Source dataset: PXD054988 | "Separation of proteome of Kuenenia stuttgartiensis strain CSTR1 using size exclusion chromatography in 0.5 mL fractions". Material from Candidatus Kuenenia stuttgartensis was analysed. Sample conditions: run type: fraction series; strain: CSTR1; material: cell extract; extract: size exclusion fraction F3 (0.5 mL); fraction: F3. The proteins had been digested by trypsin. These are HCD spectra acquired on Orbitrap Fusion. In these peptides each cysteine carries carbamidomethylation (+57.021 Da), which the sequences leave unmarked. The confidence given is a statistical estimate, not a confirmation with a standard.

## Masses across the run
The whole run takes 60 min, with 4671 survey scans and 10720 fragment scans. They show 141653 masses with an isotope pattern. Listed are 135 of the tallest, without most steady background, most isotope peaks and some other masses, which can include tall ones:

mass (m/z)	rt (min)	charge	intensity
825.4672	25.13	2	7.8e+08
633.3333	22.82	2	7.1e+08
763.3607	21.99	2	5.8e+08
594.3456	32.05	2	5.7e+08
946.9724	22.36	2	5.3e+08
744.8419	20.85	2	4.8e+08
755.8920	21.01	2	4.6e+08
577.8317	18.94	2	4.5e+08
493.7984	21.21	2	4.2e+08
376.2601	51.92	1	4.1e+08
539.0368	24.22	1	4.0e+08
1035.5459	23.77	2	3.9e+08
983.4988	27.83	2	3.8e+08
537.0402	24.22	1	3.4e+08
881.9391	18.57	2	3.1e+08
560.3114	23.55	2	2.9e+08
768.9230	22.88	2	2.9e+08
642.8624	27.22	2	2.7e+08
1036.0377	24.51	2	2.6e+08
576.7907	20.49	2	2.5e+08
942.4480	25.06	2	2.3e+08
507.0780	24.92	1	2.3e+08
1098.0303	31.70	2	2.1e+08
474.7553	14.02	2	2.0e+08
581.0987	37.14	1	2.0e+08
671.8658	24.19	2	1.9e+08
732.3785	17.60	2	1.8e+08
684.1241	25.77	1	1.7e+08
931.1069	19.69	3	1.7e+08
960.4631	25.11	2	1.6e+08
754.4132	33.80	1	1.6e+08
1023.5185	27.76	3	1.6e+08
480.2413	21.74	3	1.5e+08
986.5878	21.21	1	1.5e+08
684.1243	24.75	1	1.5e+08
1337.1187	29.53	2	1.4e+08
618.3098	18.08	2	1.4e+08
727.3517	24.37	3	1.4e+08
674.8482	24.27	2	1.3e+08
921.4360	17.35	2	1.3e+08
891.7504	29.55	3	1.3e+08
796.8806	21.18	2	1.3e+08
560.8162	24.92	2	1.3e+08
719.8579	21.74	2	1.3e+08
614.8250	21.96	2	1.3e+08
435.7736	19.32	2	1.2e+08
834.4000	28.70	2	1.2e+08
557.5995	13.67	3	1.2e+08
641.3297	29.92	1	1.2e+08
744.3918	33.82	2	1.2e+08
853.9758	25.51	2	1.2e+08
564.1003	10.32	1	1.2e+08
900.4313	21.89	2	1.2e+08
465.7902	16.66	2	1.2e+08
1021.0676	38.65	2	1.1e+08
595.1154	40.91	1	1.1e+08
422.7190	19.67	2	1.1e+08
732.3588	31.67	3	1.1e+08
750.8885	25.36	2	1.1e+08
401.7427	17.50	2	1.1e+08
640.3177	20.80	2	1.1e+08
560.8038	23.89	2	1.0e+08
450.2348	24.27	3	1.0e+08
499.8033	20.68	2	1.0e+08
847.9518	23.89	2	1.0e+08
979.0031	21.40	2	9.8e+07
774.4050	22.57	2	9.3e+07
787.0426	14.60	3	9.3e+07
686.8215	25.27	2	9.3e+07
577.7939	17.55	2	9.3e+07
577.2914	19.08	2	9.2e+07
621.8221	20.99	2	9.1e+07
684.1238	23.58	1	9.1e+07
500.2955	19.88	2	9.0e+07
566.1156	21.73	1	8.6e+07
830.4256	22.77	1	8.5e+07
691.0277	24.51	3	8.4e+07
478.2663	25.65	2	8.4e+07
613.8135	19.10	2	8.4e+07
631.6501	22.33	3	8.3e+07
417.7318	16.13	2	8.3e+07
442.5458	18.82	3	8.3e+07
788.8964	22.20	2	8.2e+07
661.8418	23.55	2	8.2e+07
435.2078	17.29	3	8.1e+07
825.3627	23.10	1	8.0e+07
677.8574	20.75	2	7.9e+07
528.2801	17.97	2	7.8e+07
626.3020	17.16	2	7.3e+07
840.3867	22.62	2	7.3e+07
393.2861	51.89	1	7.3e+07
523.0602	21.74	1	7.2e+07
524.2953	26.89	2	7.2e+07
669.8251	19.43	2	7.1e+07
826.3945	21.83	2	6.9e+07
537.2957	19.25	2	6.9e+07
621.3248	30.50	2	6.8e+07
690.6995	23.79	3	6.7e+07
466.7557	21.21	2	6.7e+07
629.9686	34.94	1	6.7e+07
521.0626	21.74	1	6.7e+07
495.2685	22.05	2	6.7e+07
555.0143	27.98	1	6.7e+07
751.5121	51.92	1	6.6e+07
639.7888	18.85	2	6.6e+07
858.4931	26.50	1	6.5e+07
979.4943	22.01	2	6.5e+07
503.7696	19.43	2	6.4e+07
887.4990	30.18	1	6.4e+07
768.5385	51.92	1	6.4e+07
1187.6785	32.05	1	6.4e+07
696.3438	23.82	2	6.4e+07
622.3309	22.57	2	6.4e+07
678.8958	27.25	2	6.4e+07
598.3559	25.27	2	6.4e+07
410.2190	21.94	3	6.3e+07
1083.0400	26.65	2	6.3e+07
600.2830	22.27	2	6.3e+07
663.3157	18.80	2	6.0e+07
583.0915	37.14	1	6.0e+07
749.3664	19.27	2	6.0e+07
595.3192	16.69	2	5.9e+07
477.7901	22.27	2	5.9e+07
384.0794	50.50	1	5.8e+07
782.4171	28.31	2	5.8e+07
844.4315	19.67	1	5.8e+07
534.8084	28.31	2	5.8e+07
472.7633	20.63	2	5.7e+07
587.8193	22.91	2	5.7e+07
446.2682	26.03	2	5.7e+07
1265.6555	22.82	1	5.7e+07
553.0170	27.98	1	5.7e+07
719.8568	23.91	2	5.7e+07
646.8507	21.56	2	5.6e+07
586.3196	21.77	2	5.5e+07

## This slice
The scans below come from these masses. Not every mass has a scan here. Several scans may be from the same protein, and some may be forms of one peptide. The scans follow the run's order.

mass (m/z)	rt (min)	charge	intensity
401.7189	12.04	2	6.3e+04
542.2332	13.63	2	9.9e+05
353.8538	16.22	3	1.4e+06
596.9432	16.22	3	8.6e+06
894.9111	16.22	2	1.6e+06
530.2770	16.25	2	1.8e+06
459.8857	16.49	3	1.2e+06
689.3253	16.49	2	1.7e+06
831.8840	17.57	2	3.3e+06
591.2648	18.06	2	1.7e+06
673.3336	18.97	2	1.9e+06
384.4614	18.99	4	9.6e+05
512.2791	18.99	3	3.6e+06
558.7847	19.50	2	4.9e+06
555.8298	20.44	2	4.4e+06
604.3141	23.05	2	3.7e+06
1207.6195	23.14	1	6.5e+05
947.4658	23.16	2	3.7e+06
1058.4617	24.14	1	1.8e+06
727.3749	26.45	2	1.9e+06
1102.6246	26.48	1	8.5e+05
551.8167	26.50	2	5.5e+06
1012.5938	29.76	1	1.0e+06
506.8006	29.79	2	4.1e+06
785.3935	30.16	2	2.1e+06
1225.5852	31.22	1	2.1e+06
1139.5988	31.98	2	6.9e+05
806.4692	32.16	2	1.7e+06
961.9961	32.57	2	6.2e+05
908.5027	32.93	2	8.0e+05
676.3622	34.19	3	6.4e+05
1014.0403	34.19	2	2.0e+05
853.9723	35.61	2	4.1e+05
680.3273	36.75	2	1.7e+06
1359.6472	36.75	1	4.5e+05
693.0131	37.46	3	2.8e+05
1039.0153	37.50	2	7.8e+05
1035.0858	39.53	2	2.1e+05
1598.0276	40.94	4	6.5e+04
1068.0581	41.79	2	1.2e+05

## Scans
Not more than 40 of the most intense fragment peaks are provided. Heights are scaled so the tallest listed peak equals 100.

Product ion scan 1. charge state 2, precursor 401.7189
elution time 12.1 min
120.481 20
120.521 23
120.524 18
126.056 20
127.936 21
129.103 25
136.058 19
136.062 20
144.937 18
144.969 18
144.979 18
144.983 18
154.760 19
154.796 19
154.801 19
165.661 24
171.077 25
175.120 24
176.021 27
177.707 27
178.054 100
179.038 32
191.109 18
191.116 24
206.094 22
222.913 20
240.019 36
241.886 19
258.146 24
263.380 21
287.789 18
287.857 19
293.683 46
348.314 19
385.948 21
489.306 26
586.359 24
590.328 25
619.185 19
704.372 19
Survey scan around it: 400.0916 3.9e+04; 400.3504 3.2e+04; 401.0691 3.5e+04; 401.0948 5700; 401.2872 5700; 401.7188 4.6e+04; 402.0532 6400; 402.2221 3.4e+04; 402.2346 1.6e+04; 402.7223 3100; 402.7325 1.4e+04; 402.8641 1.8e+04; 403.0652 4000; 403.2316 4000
Plausible peptides:
#1 ESPTLQK 0.30
#2 something else 0.70
Peak assignments:
489.306	y4
586.359	y5 +P
293.683	y5^2+
129.103	y1-H2O
258.146	y2-NH3

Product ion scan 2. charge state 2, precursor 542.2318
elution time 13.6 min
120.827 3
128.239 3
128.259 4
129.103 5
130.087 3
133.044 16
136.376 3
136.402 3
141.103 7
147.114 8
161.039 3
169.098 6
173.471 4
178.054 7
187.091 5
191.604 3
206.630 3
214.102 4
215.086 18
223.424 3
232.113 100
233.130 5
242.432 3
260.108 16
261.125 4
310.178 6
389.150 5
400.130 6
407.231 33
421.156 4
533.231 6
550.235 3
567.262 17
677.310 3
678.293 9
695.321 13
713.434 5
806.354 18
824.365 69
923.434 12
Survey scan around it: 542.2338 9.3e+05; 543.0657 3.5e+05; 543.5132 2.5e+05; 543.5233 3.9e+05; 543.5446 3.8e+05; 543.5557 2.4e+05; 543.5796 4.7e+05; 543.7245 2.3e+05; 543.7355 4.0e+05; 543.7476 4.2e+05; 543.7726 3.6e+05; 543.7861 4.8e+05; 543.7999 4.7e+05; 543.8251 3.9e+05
Plausible peptides:
#1 CVEQCPYK 0.99
Peak assignments:
147.114	y1 +K
310.178	y2 +Y
407.231	y3 +P
567.262	y4 +C
695.321	y5 +Q
824.365	y6 +E
923.434	y7 +V
260.108	b2 +CV
389.150	b3 +E
129.103	y1-H2O
130.087	y1-NH3
550.235	y4-NH3
678.293	y5-NH3
806.354	y6-H2O
133.044	a1
232.113	a2
533.231	parent-H2O^2+
233.130	internal PY-CO
261.125	internal PY
421.156	internal CPY

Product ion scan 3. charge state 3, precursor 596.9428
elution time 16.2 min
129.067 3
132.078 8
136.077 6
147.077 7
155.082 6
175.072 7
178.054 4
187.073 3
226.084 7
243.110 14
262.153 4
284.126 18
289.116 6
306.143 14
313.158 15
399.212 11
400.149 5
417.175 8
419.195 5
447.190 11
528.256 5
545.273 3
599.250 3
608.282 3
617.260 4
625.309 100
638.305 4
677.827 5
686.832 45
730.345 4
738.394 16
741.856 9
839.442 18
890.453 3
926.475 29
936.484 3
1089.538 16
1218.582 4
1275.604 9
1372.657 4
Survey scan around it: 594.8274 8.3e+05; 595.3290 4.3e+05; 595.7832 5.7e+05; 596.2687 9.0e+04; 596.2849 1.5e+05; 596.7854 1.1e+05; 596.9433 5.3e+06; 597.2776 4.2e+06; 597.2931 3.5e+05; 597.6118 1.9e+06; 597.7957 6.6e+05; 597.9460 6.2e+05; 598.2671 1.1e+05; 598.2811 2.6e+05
Plausible peptides:
#1 SSNQPGEYSTLPEHSR 0.99
Peak assignments:
262.153	y2 +SR
399.212	y3 +H
528.256	y4 +E
625.309	y5 +P
313.158	y5^2+
738.394	y6 +L
839.442	y7 +T
926.475	y8 +S
1089.538	y9 +Y
545.273	y9^2+
1218.582	y10 +E
1275.604	y11 +G
638.305	y11^2+
1372.657	y12 +P
686.832	y12^2+
175.072	b2 +SS
289.116	b3 +N
417.175	b4 +Q
608.282	y5-NH3
677.827	y12-H2O^2+
741.856	y13-H2O^2+
400.149	b4-NH3
147.077	a2
155.082	internal PG
187.073	internal GE
243.110	internal NQ
284.126	internal PGE
447.190	internal PGEY
136.077	immonium Y

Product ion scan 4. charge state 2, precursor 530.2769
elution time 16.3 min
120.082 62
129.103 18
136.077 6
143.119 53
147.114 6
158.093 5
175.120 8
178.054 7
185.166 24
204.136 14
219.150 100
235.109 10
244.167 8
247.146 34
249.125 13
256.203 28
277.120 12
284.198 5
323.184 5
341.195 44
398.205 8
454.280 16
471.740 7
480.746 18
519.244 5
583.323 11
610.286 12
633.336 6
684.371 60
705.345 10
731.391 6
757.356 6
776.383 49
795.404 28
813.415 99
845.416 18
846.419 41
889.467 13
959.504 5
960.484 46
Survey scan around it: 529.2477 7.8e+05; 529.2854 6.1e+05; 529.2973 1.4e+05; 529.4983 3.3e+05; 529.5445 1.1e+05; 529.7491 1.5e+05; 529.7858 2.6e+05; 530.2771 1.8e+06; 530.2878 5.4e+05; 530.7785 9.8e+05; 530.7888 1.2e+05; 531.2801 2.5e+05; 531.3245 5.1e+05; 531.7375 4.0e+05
Plausible peptides:
#1 VFETEIHGK 0.99
Peak assignments:
147.114	y1 +K
204.136	y2 +G
341.195	y3 +H
454.280	y4 +I
583.323	y5 +E
684.371	y6 +T
813.415	y7 +E
960.484	y8 +F
480.746	y8^2+
247.146	b2 +VF
129.103	y1-H2O
323.184	y3-H2O
795.404	y7-H2O
398.205	y7-H2O^2+
471.740	y8-H2O^2+
219.150	a2
249.125	internal FE-CO
277.120	internal FE
120.082	immonium F

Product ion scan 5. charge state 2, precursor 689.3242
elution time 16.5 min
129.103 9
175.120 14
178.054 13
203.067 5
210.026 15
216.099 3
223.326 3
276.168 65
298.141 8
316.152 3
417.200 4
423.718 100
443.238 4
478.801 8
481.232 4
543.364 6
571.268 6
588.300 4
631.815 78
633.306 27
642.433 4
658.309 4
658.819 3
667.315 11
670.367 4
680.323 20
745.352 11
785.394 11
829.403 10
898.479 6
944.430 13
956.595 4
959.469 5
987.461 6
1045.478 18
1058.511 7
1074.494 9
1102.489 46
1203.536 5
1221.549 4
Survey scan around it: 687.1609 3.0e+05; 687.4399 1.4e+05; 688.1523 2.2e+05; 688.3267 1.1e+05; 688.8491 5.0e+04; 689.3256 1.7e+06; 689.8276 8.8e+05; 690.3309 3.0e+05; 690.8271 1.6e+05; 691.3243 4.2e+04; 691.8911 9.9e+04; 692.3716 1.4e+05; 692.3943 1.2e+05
Plausible peptides:
#1 DSLTDGRPMETR 0.99
Peak assignments:
175.120	y1 +R
276.168	y2 +T
633.306	y5 +PME
423.718	y7^2+ +GR
481.232	y8^2+ +D
588.300	y10^2+ +LT
631.815	y11^2+ +S
203.067	b2 +DS
316.152	b3 +L
417.200	b4 +T
745.352	b7 +DGR
1102.489	b10 +PME
1203.536	b11 +T
829.403	y7-NH3
944.430	y8-NH3
1045.478	y9-NH3
298.141	b3-H2O
1074.494	a10
680.323	parent-H2O^2+

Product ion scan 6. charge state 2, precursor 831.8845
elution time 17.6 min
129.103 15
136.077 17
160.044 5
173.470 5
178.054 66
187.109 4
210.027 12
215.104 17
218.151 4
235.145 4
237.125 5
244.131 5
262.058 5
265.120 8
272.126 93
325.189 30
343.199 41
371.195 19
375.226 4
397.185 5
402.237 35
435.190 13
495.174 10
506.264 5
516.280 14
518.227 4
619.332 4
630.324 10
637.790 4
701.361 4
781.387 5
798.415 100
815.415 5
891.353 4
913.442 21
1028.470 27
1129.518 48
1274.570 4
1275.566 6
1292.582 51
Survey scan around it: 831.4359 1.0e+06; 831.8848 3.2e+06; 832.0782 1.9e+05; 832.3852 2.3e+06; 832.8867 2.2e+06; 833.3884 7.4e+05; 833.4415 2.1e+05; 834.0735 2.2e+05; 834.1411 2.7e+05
Plausible peptides:
#1 VDGVYTDDPANNPSAK 0.99
Peak assignments:
218.151	y2 +AK
402.237	y4 +PS
516.280	y5 +N
630.324	y6 +N
701.361	y7 +A
798.415	y8 +P
913.442	y9 +D
1028.470	y10 +D
1129.518	y11 +T
1292.582	y12 +Y
215.104	b2 +VD
272.126	b3 +G
371.195	b4 +V
129.103	y1-H2O
781.387	y8-NH3
1274.570	y12-H2O
1275.566	y12-NH3
637.790	y12-H2O^2+
187.109	a2
244.131	a3
343.199	a4
237.125	internal YT-CO
265.120	internal YT
397.185	internal PANN
435.190	internal DGVY
495.174	internal YTDD
136.077	immonium Y

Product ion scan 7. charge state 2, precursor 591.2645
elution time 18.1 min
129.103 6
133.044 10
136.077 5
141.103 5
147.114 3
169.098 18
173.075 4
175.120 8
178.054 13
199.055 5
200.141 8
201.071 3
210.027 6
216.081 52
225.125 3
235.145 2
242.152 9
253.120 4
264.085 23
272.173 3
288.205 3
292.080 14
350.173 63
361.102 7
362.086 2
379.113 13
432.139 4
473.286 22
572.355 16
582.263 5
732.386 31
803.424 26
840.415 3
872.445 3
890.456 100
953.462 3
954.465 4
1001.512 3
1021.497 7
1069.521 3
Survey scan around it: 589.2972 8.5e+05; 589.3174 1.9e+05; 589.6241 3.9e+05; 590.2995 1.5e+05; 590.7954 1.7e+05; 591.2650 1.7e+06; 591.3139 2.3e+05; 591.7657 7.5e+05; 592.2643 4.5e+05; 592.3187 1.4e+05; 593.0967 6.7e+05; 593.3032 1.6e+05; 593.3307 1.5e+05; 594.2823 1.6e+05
Plausible peptides:
#1 CMSACVGQIR 0.99
Peak assignments:
175.120	y1 +R
288.205	y2 +I
473.286	y4 +GQ
572.355	y5 +V
732.386	y6 +C
803.424	y7 +A
890.456	y8 +S
1021.497	y9 +M
292.080	b2 +CM
379.113	b3 +S
872.445	y8-H2O
361.102	b3-H2O
432.139	b4-H2O
133.044	a1
264.085	a2
582.263	parent-H2O^2+
242.152	internal QI

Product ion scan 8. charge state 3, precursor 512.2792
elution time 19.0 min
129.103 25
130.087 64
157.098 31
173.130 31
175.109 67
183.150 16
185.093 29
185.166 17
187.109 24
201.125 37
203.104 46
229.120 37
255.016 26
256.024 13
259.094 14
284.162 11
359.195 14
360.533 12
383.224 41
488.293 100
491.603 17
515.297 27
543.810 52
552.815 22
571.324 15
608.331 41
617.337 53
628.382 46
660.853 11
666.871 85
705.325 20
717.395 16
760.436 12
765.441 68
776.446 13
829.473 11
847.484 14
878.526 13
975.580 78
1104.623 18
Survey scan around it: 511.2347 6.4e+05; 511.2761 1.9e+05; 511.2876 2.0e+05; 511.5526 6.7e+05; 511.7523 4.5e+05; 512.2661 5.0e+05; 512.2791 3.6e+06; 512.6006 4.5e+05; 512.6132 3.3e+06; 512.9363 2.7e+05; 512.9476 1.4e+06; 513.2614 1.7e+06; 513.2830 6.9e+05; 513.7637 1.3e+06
Plausible peptides:
#1 TTVEEPIHIRPDK 0.99
Peak assignments:
359.195	y3 +PDK
515.297	y4 +R
628.382	y5 +I
765.441	y6 +H
383.224	y6^2+
878.526	y7 +I
975.580	y8 +P
488.293	y8^2+
1104.623	y9 +E
552.815	y9^2+
617.337	y10^2+ +E
666.871	y11^2+ +V
717.395	y12^2+ +T
203.104	b2 +TT
129.103	y1-H2O
130.087	y1-NH3
543.810	y9-H2O^2+
608.331	y10-H2O^2+
185.093	b2-H2O
284.162	b3-H2O
175.109	a2
173.130	internal TV-CO
201.125	internal TV
229.120	internal VE
259.094	internal EE

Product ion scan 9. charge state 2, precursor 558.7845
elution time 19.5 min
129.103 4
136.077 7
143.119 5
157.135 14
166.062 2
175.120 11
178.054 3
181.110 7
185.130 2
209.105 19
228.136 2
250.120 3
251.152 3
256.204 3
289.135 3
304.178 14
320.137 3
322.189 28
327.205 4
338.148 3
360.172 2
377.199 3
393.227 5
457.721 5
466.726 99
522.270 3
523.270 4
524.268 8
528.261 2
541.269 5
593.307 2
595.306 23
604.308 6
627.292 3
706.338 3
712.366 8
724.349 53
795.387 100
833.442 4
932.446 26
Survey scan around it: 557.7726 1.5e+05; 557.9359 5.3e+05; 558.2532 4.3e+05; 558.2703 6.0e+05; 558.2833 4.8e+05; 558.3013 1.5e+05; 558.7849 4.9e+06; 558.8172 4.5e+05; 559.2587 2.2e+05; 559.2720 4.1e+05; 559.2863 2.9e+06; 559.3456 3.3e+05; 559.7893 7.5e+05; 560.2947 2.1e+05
Plausible peptides: unidentified

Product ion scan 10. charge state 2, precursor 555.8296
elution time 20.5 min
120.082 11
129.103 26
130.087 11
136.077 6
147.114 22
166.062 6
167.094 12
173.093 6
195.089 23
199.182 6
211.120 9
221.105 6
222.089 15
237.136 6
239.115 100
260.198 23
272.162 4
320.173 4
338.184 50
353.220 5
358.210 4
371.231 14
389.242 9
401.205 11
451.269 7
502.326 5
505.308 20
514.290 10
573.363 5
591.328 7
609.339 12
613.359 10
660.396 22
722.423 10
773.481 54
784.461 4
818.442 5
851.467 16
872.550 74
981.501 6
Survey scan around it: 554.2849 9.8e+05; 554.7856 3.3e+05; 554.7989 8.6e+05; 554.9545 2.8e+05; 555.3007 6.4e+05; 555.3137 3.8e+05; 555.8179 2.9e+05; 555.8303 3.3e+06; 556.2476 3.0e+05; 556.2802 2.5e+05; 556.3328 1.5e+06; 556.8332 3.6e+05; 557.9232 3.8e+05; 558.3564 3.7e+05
Plausible peptides:
#1 THVISAIEIK 0.99
Peak assignments:
147.114	y1 +K
260.198	y2 +I
389.242	y3 +E
502.326	y4 +I
573.363	y5 +A
660.396	y6 +S
773.481	y7 +I
872.550	y8 +V
505.308	y9^2+ +H
239.115	b2 +TH
338.184	b3 +V
451.269	b4 +I
609.339	b6 +SA
722.423	b7 +I
851.467	b8 +E
129.103	y1-H2O
130.087	y1-NH3
371.231	y3-H2O
221.105	b2-H2O
320.173	b3-H2O
591.328	b6-H2O
211.120	a2
237.136	internal HV
272.162	internal ISA
401.205	internal SAIE

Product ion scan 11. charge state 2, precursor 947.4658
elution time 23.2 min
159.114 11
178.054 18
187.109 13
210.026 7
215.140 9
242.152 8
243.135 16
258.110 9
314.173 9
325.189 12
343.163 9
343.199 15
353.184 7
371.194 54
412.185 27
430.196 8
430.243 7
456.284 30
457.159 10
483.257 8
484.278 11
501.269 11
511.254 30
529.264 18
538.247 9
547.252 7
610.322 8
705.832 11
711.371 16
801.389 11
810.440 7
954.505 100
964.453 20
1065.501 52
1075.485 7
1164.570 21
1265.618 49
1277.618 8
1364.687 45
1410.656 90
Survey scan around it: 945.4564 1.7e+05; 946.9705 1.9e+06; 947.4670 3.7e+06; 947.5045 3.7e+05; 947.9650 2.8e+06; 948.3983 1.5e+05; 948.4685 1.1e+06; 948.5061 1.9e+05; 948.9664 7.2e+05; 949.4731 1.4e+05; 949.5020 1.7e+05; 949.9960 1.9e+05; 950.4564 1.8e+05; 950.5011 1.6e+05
Plausible peptides: no reliable match
Several fragments fit a peptide of similar m/z: SVADGVVTVTYQENSPAR [z=2] - b2 187.109, b5 430.196, y4 430.243, b6 529.264, y7 801.389, y8 964.453, y9 1065.501, y10 1164.570, y11 1265.618, y12 1364.687

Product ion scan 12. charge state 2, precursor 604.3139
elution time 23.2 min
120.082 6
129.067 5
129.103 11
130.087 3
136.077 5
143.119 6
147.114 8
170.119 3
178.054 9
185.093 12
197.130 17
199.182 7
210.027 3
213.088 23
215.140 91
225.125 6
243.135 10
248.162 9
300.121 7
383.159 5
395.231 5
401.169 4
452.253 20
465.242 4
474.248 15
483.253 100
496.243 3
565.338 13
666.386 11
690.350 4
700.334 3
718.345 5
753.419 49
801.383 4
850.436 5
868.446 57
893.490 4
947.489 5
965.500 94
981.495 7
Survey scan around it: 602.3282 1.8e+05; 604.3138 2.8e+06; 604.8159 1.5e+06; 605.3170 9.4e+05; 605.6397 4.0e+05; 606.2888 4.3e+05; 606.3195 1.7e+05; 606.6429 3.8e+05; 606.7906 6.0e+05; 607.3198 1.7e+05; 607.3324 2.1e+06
Plausible peptides:
#1 EIPDSTLGFTK 0.99
Peak assignments:
147.114	y1 +K
248.162	y2 +T
395.231	y3 +F
452.253	y4 +G
565.338	y5 +L
666.386	y6 +T
753.419	y7 +S
868.446	y8 +D
965.500	y9 +P
483.253	y9^2+
243.135	b2 +EI
129.103	y1-H2O
130.087	y1-NH3
850.436	y8-H2O
947.489	y9-H2O
474.248	y9-H2O^2+
225.125	b2-H2O
215.140	a2
185.093	internal PD-CO
213.088	internal PD
300.121	internal PDS
401.169	internal PDST
120.082	immonium F

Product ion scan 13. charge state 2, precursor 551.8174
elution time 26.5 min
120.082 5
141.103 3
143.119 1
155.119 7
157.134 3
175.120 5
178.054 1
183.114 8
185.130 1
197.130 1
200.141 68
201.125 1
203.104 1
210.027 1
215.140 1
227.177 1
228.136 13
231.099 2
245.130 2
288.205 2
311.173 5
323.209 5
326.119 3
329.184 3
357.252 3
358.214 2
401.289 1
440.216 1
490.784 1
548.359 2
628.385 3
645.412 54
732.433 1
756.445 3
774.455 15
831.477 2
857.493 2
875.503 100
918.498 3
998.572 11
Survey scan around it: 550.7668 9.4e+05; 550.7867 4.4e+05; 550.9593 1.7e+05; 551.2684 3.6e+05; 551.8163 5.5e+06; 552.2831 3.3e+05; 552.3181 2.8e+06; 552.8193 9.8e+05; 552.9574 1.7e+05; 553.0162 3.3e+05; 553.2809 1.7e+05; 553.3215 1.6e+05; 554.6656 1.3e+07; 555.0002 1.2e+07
Plausible peptides:
#1 NITEPFILR 0.99
Peak assignments:
175.120	y1 +R
288.205	y2 +L
401.289	y3 +I
548.359	y4 +F
645.412	y5 +P
323.209	y5^2+
774.455	y6 +E
875.503	y7 +T
228.136	b2 +NI
329.184	b3 +T
628.385	y5-NH3
756.445	y6-H2O
857.493	y7-H2O
311.173	b3-H2O
440.216	b4-H2O
200.141	a2
197.130	internal IT-H2O
203.104	internal TE-CO
215.140	internal IT
227.177	internal IL
231.099	internal TE
245.130	internal PF
358.214	internal PFI
120.082	immonium F

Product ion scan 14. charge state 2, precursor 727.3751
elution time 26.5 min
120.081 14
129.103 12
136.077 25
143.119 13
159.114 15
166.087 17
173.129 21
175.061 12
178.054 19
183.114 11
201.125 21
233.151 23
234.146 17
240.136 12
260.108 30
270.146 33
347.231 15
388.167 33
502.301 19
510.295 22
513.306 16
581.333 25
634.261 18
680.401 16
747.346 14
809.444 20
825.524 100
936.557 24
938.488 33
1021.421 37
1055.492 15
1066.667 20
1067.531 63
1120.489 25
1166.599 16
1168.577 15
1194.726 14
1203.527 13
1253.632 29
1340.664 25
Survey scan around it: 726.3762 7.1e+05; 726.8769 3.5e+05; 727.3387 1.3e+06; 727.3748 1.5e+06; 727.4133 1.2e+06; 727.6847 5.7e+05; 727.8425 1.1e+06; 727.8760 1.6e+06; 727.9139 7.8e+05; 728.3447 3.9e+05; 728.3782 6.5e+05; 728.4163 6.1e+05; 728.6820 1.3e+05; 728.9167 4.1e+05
Plausible peptides:
#1 ISSVEEEVAYLSK 0.99
Peak assignments:
234.146	y2 +SK
347.231	y3 +L
510.295	y4 +Y
581.333	y5 +A
680.401	y6 +V
809.444	y7 +E
938.488	y8 +E
1067.531	y9 +E
1166.599	y10 +V
1253.632	y11 +S
1340.664	y12 +S
201.125	b2 +IS
129.103	y1-H2O
183.114	b2-H2O
270.146	b3-H2O
173.129	a2
136.077	immonium Y

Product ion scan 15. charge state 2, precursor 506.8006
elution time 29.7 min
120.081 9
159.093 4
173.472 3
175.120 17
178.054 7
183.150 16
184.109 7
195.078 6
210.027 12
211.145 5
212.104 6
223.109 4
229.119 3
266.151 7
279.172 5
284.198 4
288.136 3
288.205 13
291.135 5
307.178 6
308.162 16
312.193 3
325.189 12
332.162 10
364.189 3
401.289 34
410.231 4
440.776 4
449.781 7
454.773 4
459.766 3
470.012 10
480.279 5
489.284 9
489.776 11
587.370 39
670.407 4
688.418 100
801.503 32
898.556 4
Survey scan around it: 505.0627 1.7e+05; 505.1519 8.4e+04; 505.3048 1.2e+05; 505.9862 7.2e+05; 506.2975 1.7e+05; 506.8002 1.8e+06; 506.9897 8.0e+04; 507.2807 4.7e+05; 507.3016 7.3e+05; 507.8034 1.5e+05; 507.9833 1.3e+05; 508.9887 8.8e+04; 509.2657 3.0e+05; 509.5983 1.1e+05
Plausible peptides:
#1 NPITWLIR 0.99
Peak assignments:
175.120	y1 +R
288.205	y2 +I
401.289	y3 +L
587.370	y4 +W
688.418	y5 +T
801.503	y6 +I
898.556	y7 +P
449.781	y7^2+
212.104	b2 +NP
325.189	b3 +I
670.407	y5-H2O
440.776	y7-H2O^2+
195.078	b2-NH3
307.178	b3-H2O
308.162	b3-NH3
184.109	a2
183.150	internal PI-CO
211.145	internal PI
288.136	internal TW
312.193	internal PIT
159.093	immonium W

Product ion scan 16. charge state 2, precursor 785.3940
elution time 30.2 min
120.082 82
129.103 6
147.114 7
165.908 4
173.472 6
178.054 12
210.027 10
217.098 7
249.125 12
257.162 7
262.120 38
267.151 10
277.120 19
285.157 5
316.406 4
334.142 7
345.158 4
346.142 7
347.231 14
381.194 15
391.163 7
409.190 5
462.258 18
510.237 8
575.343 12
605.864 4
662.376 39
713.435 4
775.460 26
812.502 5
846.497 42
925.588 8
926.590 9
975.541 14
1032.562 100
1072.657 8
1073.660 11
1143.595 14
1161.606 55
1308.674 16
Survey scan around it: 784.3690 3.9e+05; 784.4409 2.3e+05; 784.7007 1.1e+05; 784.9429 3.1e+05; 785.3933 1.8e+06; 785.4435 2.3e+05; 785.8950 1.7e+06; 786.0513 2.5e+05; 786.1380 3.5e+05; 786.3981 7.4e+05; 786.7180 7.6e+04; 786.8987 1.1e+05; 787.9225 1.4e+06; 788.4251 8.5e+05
Plausible peptides:
#1 GGFFEGEALSIDSIK 0.99
Peak assignments:
147.114	y1 +K
347.231	y3 +SI
462.258	y4 +D
575.343	y5 +I
662.376	y6 +S
775.460	y7 +L
846.497	y8 +A
975.541	y9 +E
1032.562	y10 +G
1161.606	y11 +E
1308.674	y12 +F
262.120	b3 +GGF
409.190	b4 +F
129.103	y1-H2O
1143.595	y11-H2O
381.194	a4
249.125	internal FE-CO
277.120	internal FE
334.142	internal FEG
120.082	immonium F

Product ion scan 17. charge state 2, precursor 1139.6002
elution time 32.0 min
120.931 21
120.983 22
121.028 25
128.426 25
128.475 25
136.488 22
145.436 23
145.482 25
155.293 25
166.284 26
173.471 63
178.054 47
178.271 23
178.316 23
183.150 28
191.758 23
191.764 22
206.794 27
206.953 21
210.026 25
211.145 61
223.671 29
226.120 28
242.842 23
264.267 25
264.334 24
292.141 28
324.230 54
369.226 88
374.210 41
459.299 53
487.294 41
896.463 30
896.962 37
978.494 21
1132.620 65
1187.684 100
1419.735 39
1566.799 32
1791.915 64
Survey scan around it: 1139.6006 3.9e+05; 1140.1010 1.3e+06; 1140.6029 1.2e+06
Plausible peptides:
#1 LPLYPQFGTEPNIYYIPPR 0.90
Peak assignments:
369.226	y3 +PPR
1132.620	y9
1419.735	y12 +GTE
1566.799	y13 +F
1791.915	y15 +PQ
896.463	y15^2+
211.145	b2 +LP
324.230	b3 +L
487.294	b4 +Y
183.150	a2
459.299	a4
374.210	internal PLY
896.962	y15^2+ iso1

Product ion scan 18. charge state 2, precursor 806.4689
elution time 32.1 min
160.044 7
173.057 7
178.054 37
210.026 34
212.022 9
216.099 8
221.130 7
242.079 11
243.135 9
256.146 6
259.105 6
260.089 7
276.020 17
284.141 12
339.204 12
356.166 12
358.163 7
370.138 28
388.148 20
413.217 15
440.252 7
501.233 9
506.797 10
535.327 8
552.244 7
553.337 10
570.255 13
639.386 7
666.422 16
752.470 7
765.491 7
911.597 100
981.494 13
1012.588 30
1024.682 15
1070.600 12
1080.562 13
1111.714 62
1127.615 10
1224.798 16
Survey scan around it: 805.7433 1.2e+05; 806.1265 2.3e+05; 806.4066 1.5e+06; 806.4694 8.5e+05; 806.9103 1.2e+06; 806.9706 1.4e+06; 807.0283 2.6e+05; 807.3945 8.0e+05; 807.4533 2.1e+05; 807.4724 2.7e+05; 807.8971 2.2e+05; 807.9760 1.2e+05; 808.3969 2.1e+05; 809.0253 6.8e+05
Plausible peptides:
#1 DGSQISIPLQTILVK 0.90
Peak assignments:
911.597	y8
1024.682	y9 +I
1111.714	y10 +S
1224.798	y11 +I
173.057	b2 +DG
260.089	b3 +S
388.148	b4 +Q
501.233	b5 +I
242.079	b3-H2O
370.138	b4-H2O
570.255	b6-H2O
216.099	internal SQ
339.204	internal PLQ
440.252	internal PLQT
553.337	internal PLQTI
666.422	internal PLQTIL

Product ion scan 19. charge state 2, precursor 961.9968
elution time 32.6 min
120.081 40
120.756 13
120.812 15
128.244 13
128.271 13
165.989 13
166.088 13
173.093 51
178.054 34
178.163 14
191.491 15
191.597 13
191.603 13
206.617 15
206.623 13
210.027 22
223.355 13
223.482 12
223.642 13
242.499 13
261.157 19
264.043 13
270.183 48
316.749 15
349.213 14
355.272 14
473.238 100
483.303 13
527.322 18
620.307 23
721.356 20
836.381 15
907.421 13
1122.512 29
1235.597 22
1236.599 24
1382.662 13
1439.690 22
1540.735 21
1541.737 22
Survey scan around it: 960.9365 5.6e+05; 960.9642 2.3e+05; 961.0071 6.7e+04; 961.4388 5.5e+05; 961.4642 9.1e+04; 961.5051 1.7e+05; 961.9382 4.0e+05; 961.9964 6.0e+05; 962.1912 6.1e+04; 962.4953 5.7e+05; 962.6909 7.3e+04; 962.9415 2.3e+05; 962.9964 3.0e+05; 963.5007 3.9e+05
Plausible peptides:
#1 VGIITGFLNTADTFPDNK 0.99
Peak assignments:
261.157	y2 +NK
473.238	y4 +PD
620.307	y5 +F
721.356	y6 +T
836.381	y7 +D
907.421	y8 +A
1122.512	y10 +NT
1235.597	y11 +L
1382.662	y12 +F
1439.690	y13 +G
1540.735	y14 +T
270.183	b3 +VGI
173.093	internal TA
120.081	immonium F
1236.599	y11 iso1
1541.737	y14 iso1

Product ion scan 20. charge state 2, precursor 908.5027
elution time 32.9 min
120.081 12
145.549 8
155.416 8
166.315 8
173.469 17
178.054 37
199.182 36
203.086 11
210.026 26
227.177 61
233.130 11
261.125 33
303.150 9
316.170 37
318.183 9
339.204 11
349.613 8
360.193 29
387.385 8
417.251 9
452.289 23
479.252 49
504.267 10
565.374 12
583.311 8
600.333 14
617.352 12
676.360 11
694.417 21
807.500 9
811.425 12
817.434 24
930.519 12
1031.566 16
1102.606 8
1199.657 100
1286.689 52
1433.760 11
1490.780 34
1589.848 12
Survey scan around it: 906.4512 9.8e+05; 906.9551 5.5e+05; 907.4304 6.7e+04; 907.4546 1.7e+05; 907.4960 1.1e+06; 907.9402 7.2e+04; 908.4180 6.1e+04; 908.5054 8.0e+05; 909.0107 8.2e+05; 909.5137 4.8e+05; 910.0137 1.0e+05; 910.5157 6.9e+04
Plausible peptides:
#1 ILVGFSPATIAEIDIEK 0.90
Peak assignments:
504.267	y4
617.352	y5 +I
817.434	y7 +AE
930.519	y8 +I
1031.566	y9 +T
1102.606	y10 +A
600.333	y11^2+ +P
1286.689	y12 +S
1433.760	y13 +F
1490.780	y14 +G
1589.848	y15 +V
227.177	b2 +IL
199.182	a2
417.251	internal LVGF
583.311	internal PATIAE
120.081	immonium F

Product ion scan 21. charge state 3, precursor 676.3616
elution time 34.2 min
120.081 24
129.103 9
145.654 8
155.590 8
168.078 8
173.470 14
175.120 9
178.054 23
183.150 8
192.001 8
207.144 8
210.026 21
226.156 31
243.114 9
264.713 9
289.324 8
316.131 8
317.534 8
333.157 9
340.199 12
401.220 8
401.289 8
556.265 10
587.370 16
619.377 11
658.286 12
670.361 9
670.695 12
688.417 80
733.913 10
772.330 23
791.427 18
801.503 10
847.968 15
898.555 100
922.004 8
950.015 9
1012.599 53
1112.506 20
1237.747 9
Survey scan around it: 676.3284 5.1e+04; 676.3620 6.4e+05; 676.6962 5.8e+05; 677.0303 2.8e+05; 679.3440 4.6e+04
Against scan 15, this peptide measures about 1014.48 Da heavier. Shared peaks include scan 15's y1, y3, y4, y5, y6 and y7.
Plausible peptides:
#1 QGFLDDNPKNPITWLIR 0.99
Peak assignments:
175.120	y1 +R
401.289	y3 +LI
587.370	y4 +W
688.417	y5 +T
801.503	y6 +I
898.555	y7 +P
1012.599	y8 +N
1237.747	y10 +PK
619.377	y10^2+
733.913	y12^2+ +DN
791.427	y13^2+ +D
847.968	y14^2+ +L
950.015	y16^2+ +GF
333.157	b3 +QGF
168.078	b2-H2O
316.131	b3-NH3
658.286	b6-H2O
772.330	b7-H2O
1112.506	b10-NH3
556.265	b10-H2O^2+
670.361	parent-H2O^3+
670.695	parent-NH3^3+
226.156	internal PK
340.199	internal NPK
401.220	internal ITW
120.081	immonium F

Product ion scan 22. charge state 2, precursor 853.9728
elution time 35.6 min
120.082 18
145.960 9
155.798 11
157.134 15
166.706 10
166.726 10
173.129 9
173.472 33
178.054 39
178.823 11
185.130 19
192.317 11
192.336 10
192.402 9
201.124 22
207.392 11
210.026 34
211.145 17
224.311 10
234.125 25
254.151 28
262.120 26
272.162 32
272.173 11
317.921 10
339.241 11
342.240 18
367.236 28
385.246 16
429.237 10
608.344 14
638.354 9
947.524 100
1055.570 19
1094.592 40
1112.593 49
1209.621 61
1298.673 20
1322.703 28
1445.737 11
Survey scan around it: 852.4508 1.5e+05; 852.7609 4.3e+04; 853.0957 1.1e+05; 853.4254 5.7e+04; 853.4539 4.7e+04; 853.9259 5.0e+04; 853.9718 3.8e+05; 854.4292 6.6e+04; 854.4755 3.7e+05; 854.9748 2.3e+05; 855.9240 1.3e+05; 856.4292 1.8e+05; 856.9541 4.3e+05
Plausible peptides:
#1 ALSLLDFPEINALYK 0.99
Peak assignments:
608.344	y5
947.524	y8 +PEI
1094.592	y9 +F
1209.621	y10 +D
1322.703	y11 +L
185.130	b2 +AL
272.162	b3 +S
385.246	b4 +L
254.151	b3-H2O
367.236	b4-H2O
157.134	a2
173.129	internal LS-CO
201.124	internal LS
429.237	internal SLLD
638.354	internal PEINAL
120.082	immonium F

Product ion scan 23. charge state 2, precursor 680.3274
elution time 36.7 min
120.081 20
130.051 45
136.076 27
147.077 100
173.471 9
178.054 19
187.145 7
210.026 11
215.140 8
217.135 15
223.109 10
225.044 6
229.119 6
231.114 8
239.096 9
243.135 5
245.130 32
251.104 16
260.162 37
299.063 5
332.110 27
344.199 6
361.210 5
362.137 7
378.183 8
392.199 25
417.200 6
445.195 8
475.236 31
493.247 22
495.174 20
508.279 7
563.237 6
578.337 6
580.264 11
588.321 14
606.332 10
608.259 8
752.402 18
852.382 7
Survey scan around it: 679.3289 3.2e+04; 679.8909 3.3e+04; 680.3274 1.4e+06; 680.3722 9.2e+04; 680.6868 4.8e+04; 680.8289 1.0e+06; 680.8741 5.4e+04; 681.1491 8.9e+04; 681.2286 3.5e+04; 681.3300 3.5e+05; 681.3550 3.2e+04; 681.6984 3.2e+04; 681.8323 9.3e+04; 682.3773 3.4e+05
Plausible peptides:
#1 YSEDLPFFTLQ 0.99
Peak assignments:
147.077	y1 +Q
260.162	y2 +L
361.210	y3 +T
508.279	y4 +F
752.402	y6 +PF
251.104	b2 +YS
495.174	b4 +ED
608.259	b5 +L
852.382	b7 +PF
130.051	y1-NH3
243.135	y2-NH3
362.137	b3-H2O
223.109	a2
580.264	a5
187.145	internal TL-CO
215.140	internal TL
217.135	internal PF-CO
229.119	internal DL
245.130	internal PF
332.110	internal SED
392.199	internal PFF
445.195	internal SEDL
493.247	internal PFFT
606.332	internal PFFTL
120.081	immonium F
136.076	immonium Y

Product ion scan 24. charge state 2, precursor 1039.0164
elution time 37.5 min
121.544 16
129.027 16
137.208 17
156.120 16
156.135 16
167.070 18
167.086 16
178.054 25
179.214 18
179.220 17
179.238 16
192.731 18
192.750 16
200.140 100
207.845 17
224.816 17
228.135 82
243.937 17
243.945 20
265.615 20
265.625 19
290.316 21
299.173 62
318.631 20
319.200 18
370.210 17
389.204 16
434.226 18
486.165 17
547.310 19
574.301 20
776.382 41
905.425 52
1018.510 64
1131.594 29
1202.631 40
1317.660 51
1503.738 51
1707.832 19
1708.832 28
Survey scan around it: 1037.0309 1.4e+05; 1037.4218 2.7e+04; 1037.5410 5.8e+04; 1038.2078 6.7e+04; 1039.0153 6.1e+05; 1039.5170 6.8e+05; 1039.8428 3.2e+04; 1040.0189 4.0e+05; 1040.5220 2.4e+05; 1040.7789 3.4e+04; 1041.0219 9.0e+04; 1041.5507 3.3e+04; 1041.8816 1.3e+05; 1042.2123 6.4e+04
Plausible peptides:
#1 NIAAGFWDALLENDLDTAK 0.99
Peak assignments:
319.200	y3 +TAK
434.226	y4 +D
547.310	y5 +L
776.382	y7 +ND
905.425	y8 +E
1018.510	y9 +L
1131.594	y10 +L
1202.631	y11 +A
1317.660	y12 +D
1503.738	y13 +W
1707.832	y15 +GF
228.135	b2 +NI
299.173	b3 +A
370.210	b4 +A
574.301	b6 +GF
200.140	a2
1708.832	y15 iso1

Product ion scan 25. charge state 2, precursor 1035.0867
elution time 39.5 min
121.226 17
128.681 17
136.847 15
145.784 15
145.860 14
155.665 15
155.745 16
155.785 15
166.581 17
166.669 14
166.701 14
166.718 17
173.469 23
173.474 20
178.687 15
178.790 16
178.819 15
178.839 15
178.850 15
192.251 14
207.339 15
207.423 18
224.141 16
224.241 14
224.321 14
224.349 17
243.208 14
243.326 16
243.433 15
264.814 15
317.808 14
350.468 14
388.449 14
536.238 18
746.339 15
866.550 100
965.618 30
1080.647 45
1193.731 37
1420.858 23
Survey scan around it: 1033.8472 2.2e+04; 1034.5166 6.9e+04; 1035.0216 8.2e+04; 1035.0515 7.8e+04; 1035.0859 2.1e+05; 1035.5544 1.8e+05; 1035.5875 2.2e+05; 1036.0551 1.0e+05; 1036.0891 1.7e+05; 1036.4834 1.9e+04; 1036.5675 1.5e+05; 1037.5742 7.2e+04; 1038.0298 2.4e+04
Plausible peptides:
#1 SGDYLLNLIDVPGPITLLR 0.90
Peak assignments:
866.550	y8
965.618	y9 +V
1080.647	y10 +D
1193.731	y11 +I
1420.858	y13 +NL
536.238	b5
746.339	b7-NH3

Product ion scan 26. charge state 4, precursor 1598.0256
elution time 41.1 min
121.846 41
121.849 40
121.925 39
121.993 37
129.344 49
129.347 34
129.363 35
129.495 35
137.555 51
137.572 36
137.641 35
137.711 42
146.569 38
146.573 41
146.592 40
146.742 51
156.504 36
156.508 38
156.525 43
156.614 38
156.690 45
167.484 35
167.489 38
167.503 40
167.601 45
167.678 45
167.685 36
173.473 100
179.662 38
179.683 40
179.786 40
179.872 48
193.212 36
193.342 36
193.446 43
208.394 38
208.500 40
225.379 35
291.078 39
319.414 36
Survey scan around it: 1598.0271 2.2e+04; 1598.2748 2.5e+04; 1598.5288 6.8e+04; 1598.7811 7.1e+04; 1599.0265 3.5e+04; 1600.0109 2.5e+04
Plausible peptides: not identified

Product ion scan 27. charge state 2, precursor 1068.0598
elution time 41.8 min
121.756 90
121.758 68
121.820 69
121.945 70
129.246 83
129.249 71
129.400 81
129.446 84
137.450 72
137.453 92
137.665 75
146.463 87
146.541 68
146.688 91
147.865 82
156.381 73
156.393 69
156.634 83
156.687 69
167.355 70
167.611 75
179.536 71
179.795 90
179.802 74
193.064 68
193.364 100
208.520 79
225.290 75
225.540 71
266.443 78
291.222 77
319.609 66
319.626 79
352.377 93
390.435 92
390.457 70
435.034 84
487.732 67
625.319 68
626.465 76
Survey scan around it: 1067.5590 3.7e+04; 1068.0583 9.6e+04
Plausible peptides: no peptide assigned

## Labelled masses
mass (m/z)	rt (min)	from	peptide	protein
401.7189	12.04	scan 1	ESPTLQK (only a guess)	Uncharacterized protein (Q1PUH0), if the peptide is right
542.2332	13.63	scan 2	CVEQCPYK	narH
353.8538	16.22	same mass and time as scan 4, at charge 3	VFETEIHGK	narH
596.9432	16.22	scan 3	SSNQPGEYSTLPEHSR	narH
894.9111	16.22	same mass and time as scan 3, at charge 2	SSNQPGEYSTLPEHSR	narH
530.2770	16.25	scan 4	VFETEIHGK	narH
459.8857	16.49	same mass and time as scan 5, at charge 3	DSLTDGRPMETR	narH
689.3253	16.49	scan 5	DSLTDGRPMETR	narH
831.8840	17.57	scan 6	VDGVYTDDPANNPSAK	pyrH
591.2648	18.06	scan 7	CMSACVGQIR	narH
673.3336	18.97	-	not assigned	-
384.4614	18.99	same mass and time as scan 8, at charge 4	TTVEEPIHIRPDK	narH
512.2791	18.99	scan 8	TTVEEPIHIRPDK	narH
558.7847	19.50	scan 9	not assigned	-
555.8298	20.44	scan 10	THVISAIEIK	pyrH
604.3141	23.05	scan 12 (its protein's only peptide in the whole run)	EIPDSTLGFTK	PDGLE domain-containing protein (A0A2C9CB98) (rests on one peptide)
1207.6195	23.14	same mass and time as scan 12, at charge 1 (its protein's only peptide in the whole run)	EIPDSTLGFTK	PDGLE domain-containing protein (A0A2C9CB98) (rests on one peptide)
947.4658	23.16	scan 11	not assigned	-
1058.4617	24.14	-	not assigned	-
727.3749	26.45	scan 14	ISSVEEEVAYLSK	Uncharacterized protein (Q1PXX6)
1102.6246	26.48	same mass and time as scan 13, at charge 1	NITEPFILR	pyrH
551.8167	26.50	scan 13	NITEPFILR	pyrH
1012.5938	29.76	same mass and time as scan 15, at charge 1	NPITWLIR	narH
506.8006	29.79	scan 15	NPITWLIR	narH
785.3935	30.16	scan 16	GGFFEGEALSIDSIK	rplJ
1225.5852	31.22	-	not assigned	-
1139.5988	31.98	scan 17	LPLYPQFGTEPNIYYIPPR	narH
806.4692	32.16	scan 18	DGSQISIPLQTILVK	Uncharacterized protein (Q1PXX6)
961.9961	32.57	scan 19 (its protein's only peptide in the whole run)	VGIITGFLNTADTFPDNK	histidine kinase (Q1Q662) (rests on one peptide)
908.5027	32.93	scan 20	ILVGFSPATIAEIDIEK	Uncharacterized protein (Q1PUH0)
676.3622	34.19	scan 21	QGFLDDNPKNPITWLIR	narH
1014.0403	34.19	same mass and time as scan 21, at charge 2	QGFLDDNPKNPITWLIR	narH
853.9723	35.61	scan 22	ALSLLDFPEINALYK	Uncharacterized protein (Q1PUH0)
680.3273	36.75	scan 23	YSEDLPFFTLQ	rplJ
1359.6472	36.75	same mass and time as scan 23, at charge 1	YSEDLPFFTLQ	rplJ
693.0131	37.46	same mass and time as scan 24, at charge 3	NIAAGFWDALLENDLDTAK	Uncharacterized protein (Q1PXX6)
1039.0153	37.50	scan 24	NIAAGFWDALLENDLDTAK	Uncharacterized protein (Q1PXX6)
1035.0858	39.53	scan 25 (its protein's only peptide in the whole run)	SGDYLLNLIDVPGPITLLR	Uncharacterized protein (Q1PWB0) (rests on one peptide)
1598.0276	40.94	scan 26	not assigned	-
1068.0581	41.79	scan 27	not assigned	-

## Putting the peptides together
- Scans 2, 3, 4, 5, 7, 8, 15, 17 and 21: 9 peptides of Nitrite oxidoreductase subunit B (narH, Q1PZD5, Kuenenia stuttgartiensis). These scans cover residues 151-166, 214-221, 246-267, 269-285, 291-309, 363-371 and 393-405 of its 410 residues.
- Scans 6, 10 and 13: 3 peptides of Uridylate kinase (pyrH, Q1Q2J3, Kuenenia stuttgartiensis). These scans cover residues 108-126 and 173-188 of its 247 residues.
- Scans 14, 18 and 24: 3 peptides of Uncharacterized protein (KsCSTR_03350, Q1PXX6, Kuenenia stuttgartiensis). These scans cover residues 77-89, 145-163 and 210-224 of its 294 residues.
- Scans 16 and 23: 2 peptides of Large ribosomal subunit protein uL10 (rplJ, Q1Q130, Kuenenia stuttgartiensis). These scans cover residues 97-122 of its 175 residues.
- Scans 20 and 22: 2 peptides of Uncharacterized protein (KsCSTR_39750, Q1PUH0, Kuenenia stuttgartiensis). These scans cover residues 243-257 and 304-320 of its 344 residues. Scan 1 may belong here too.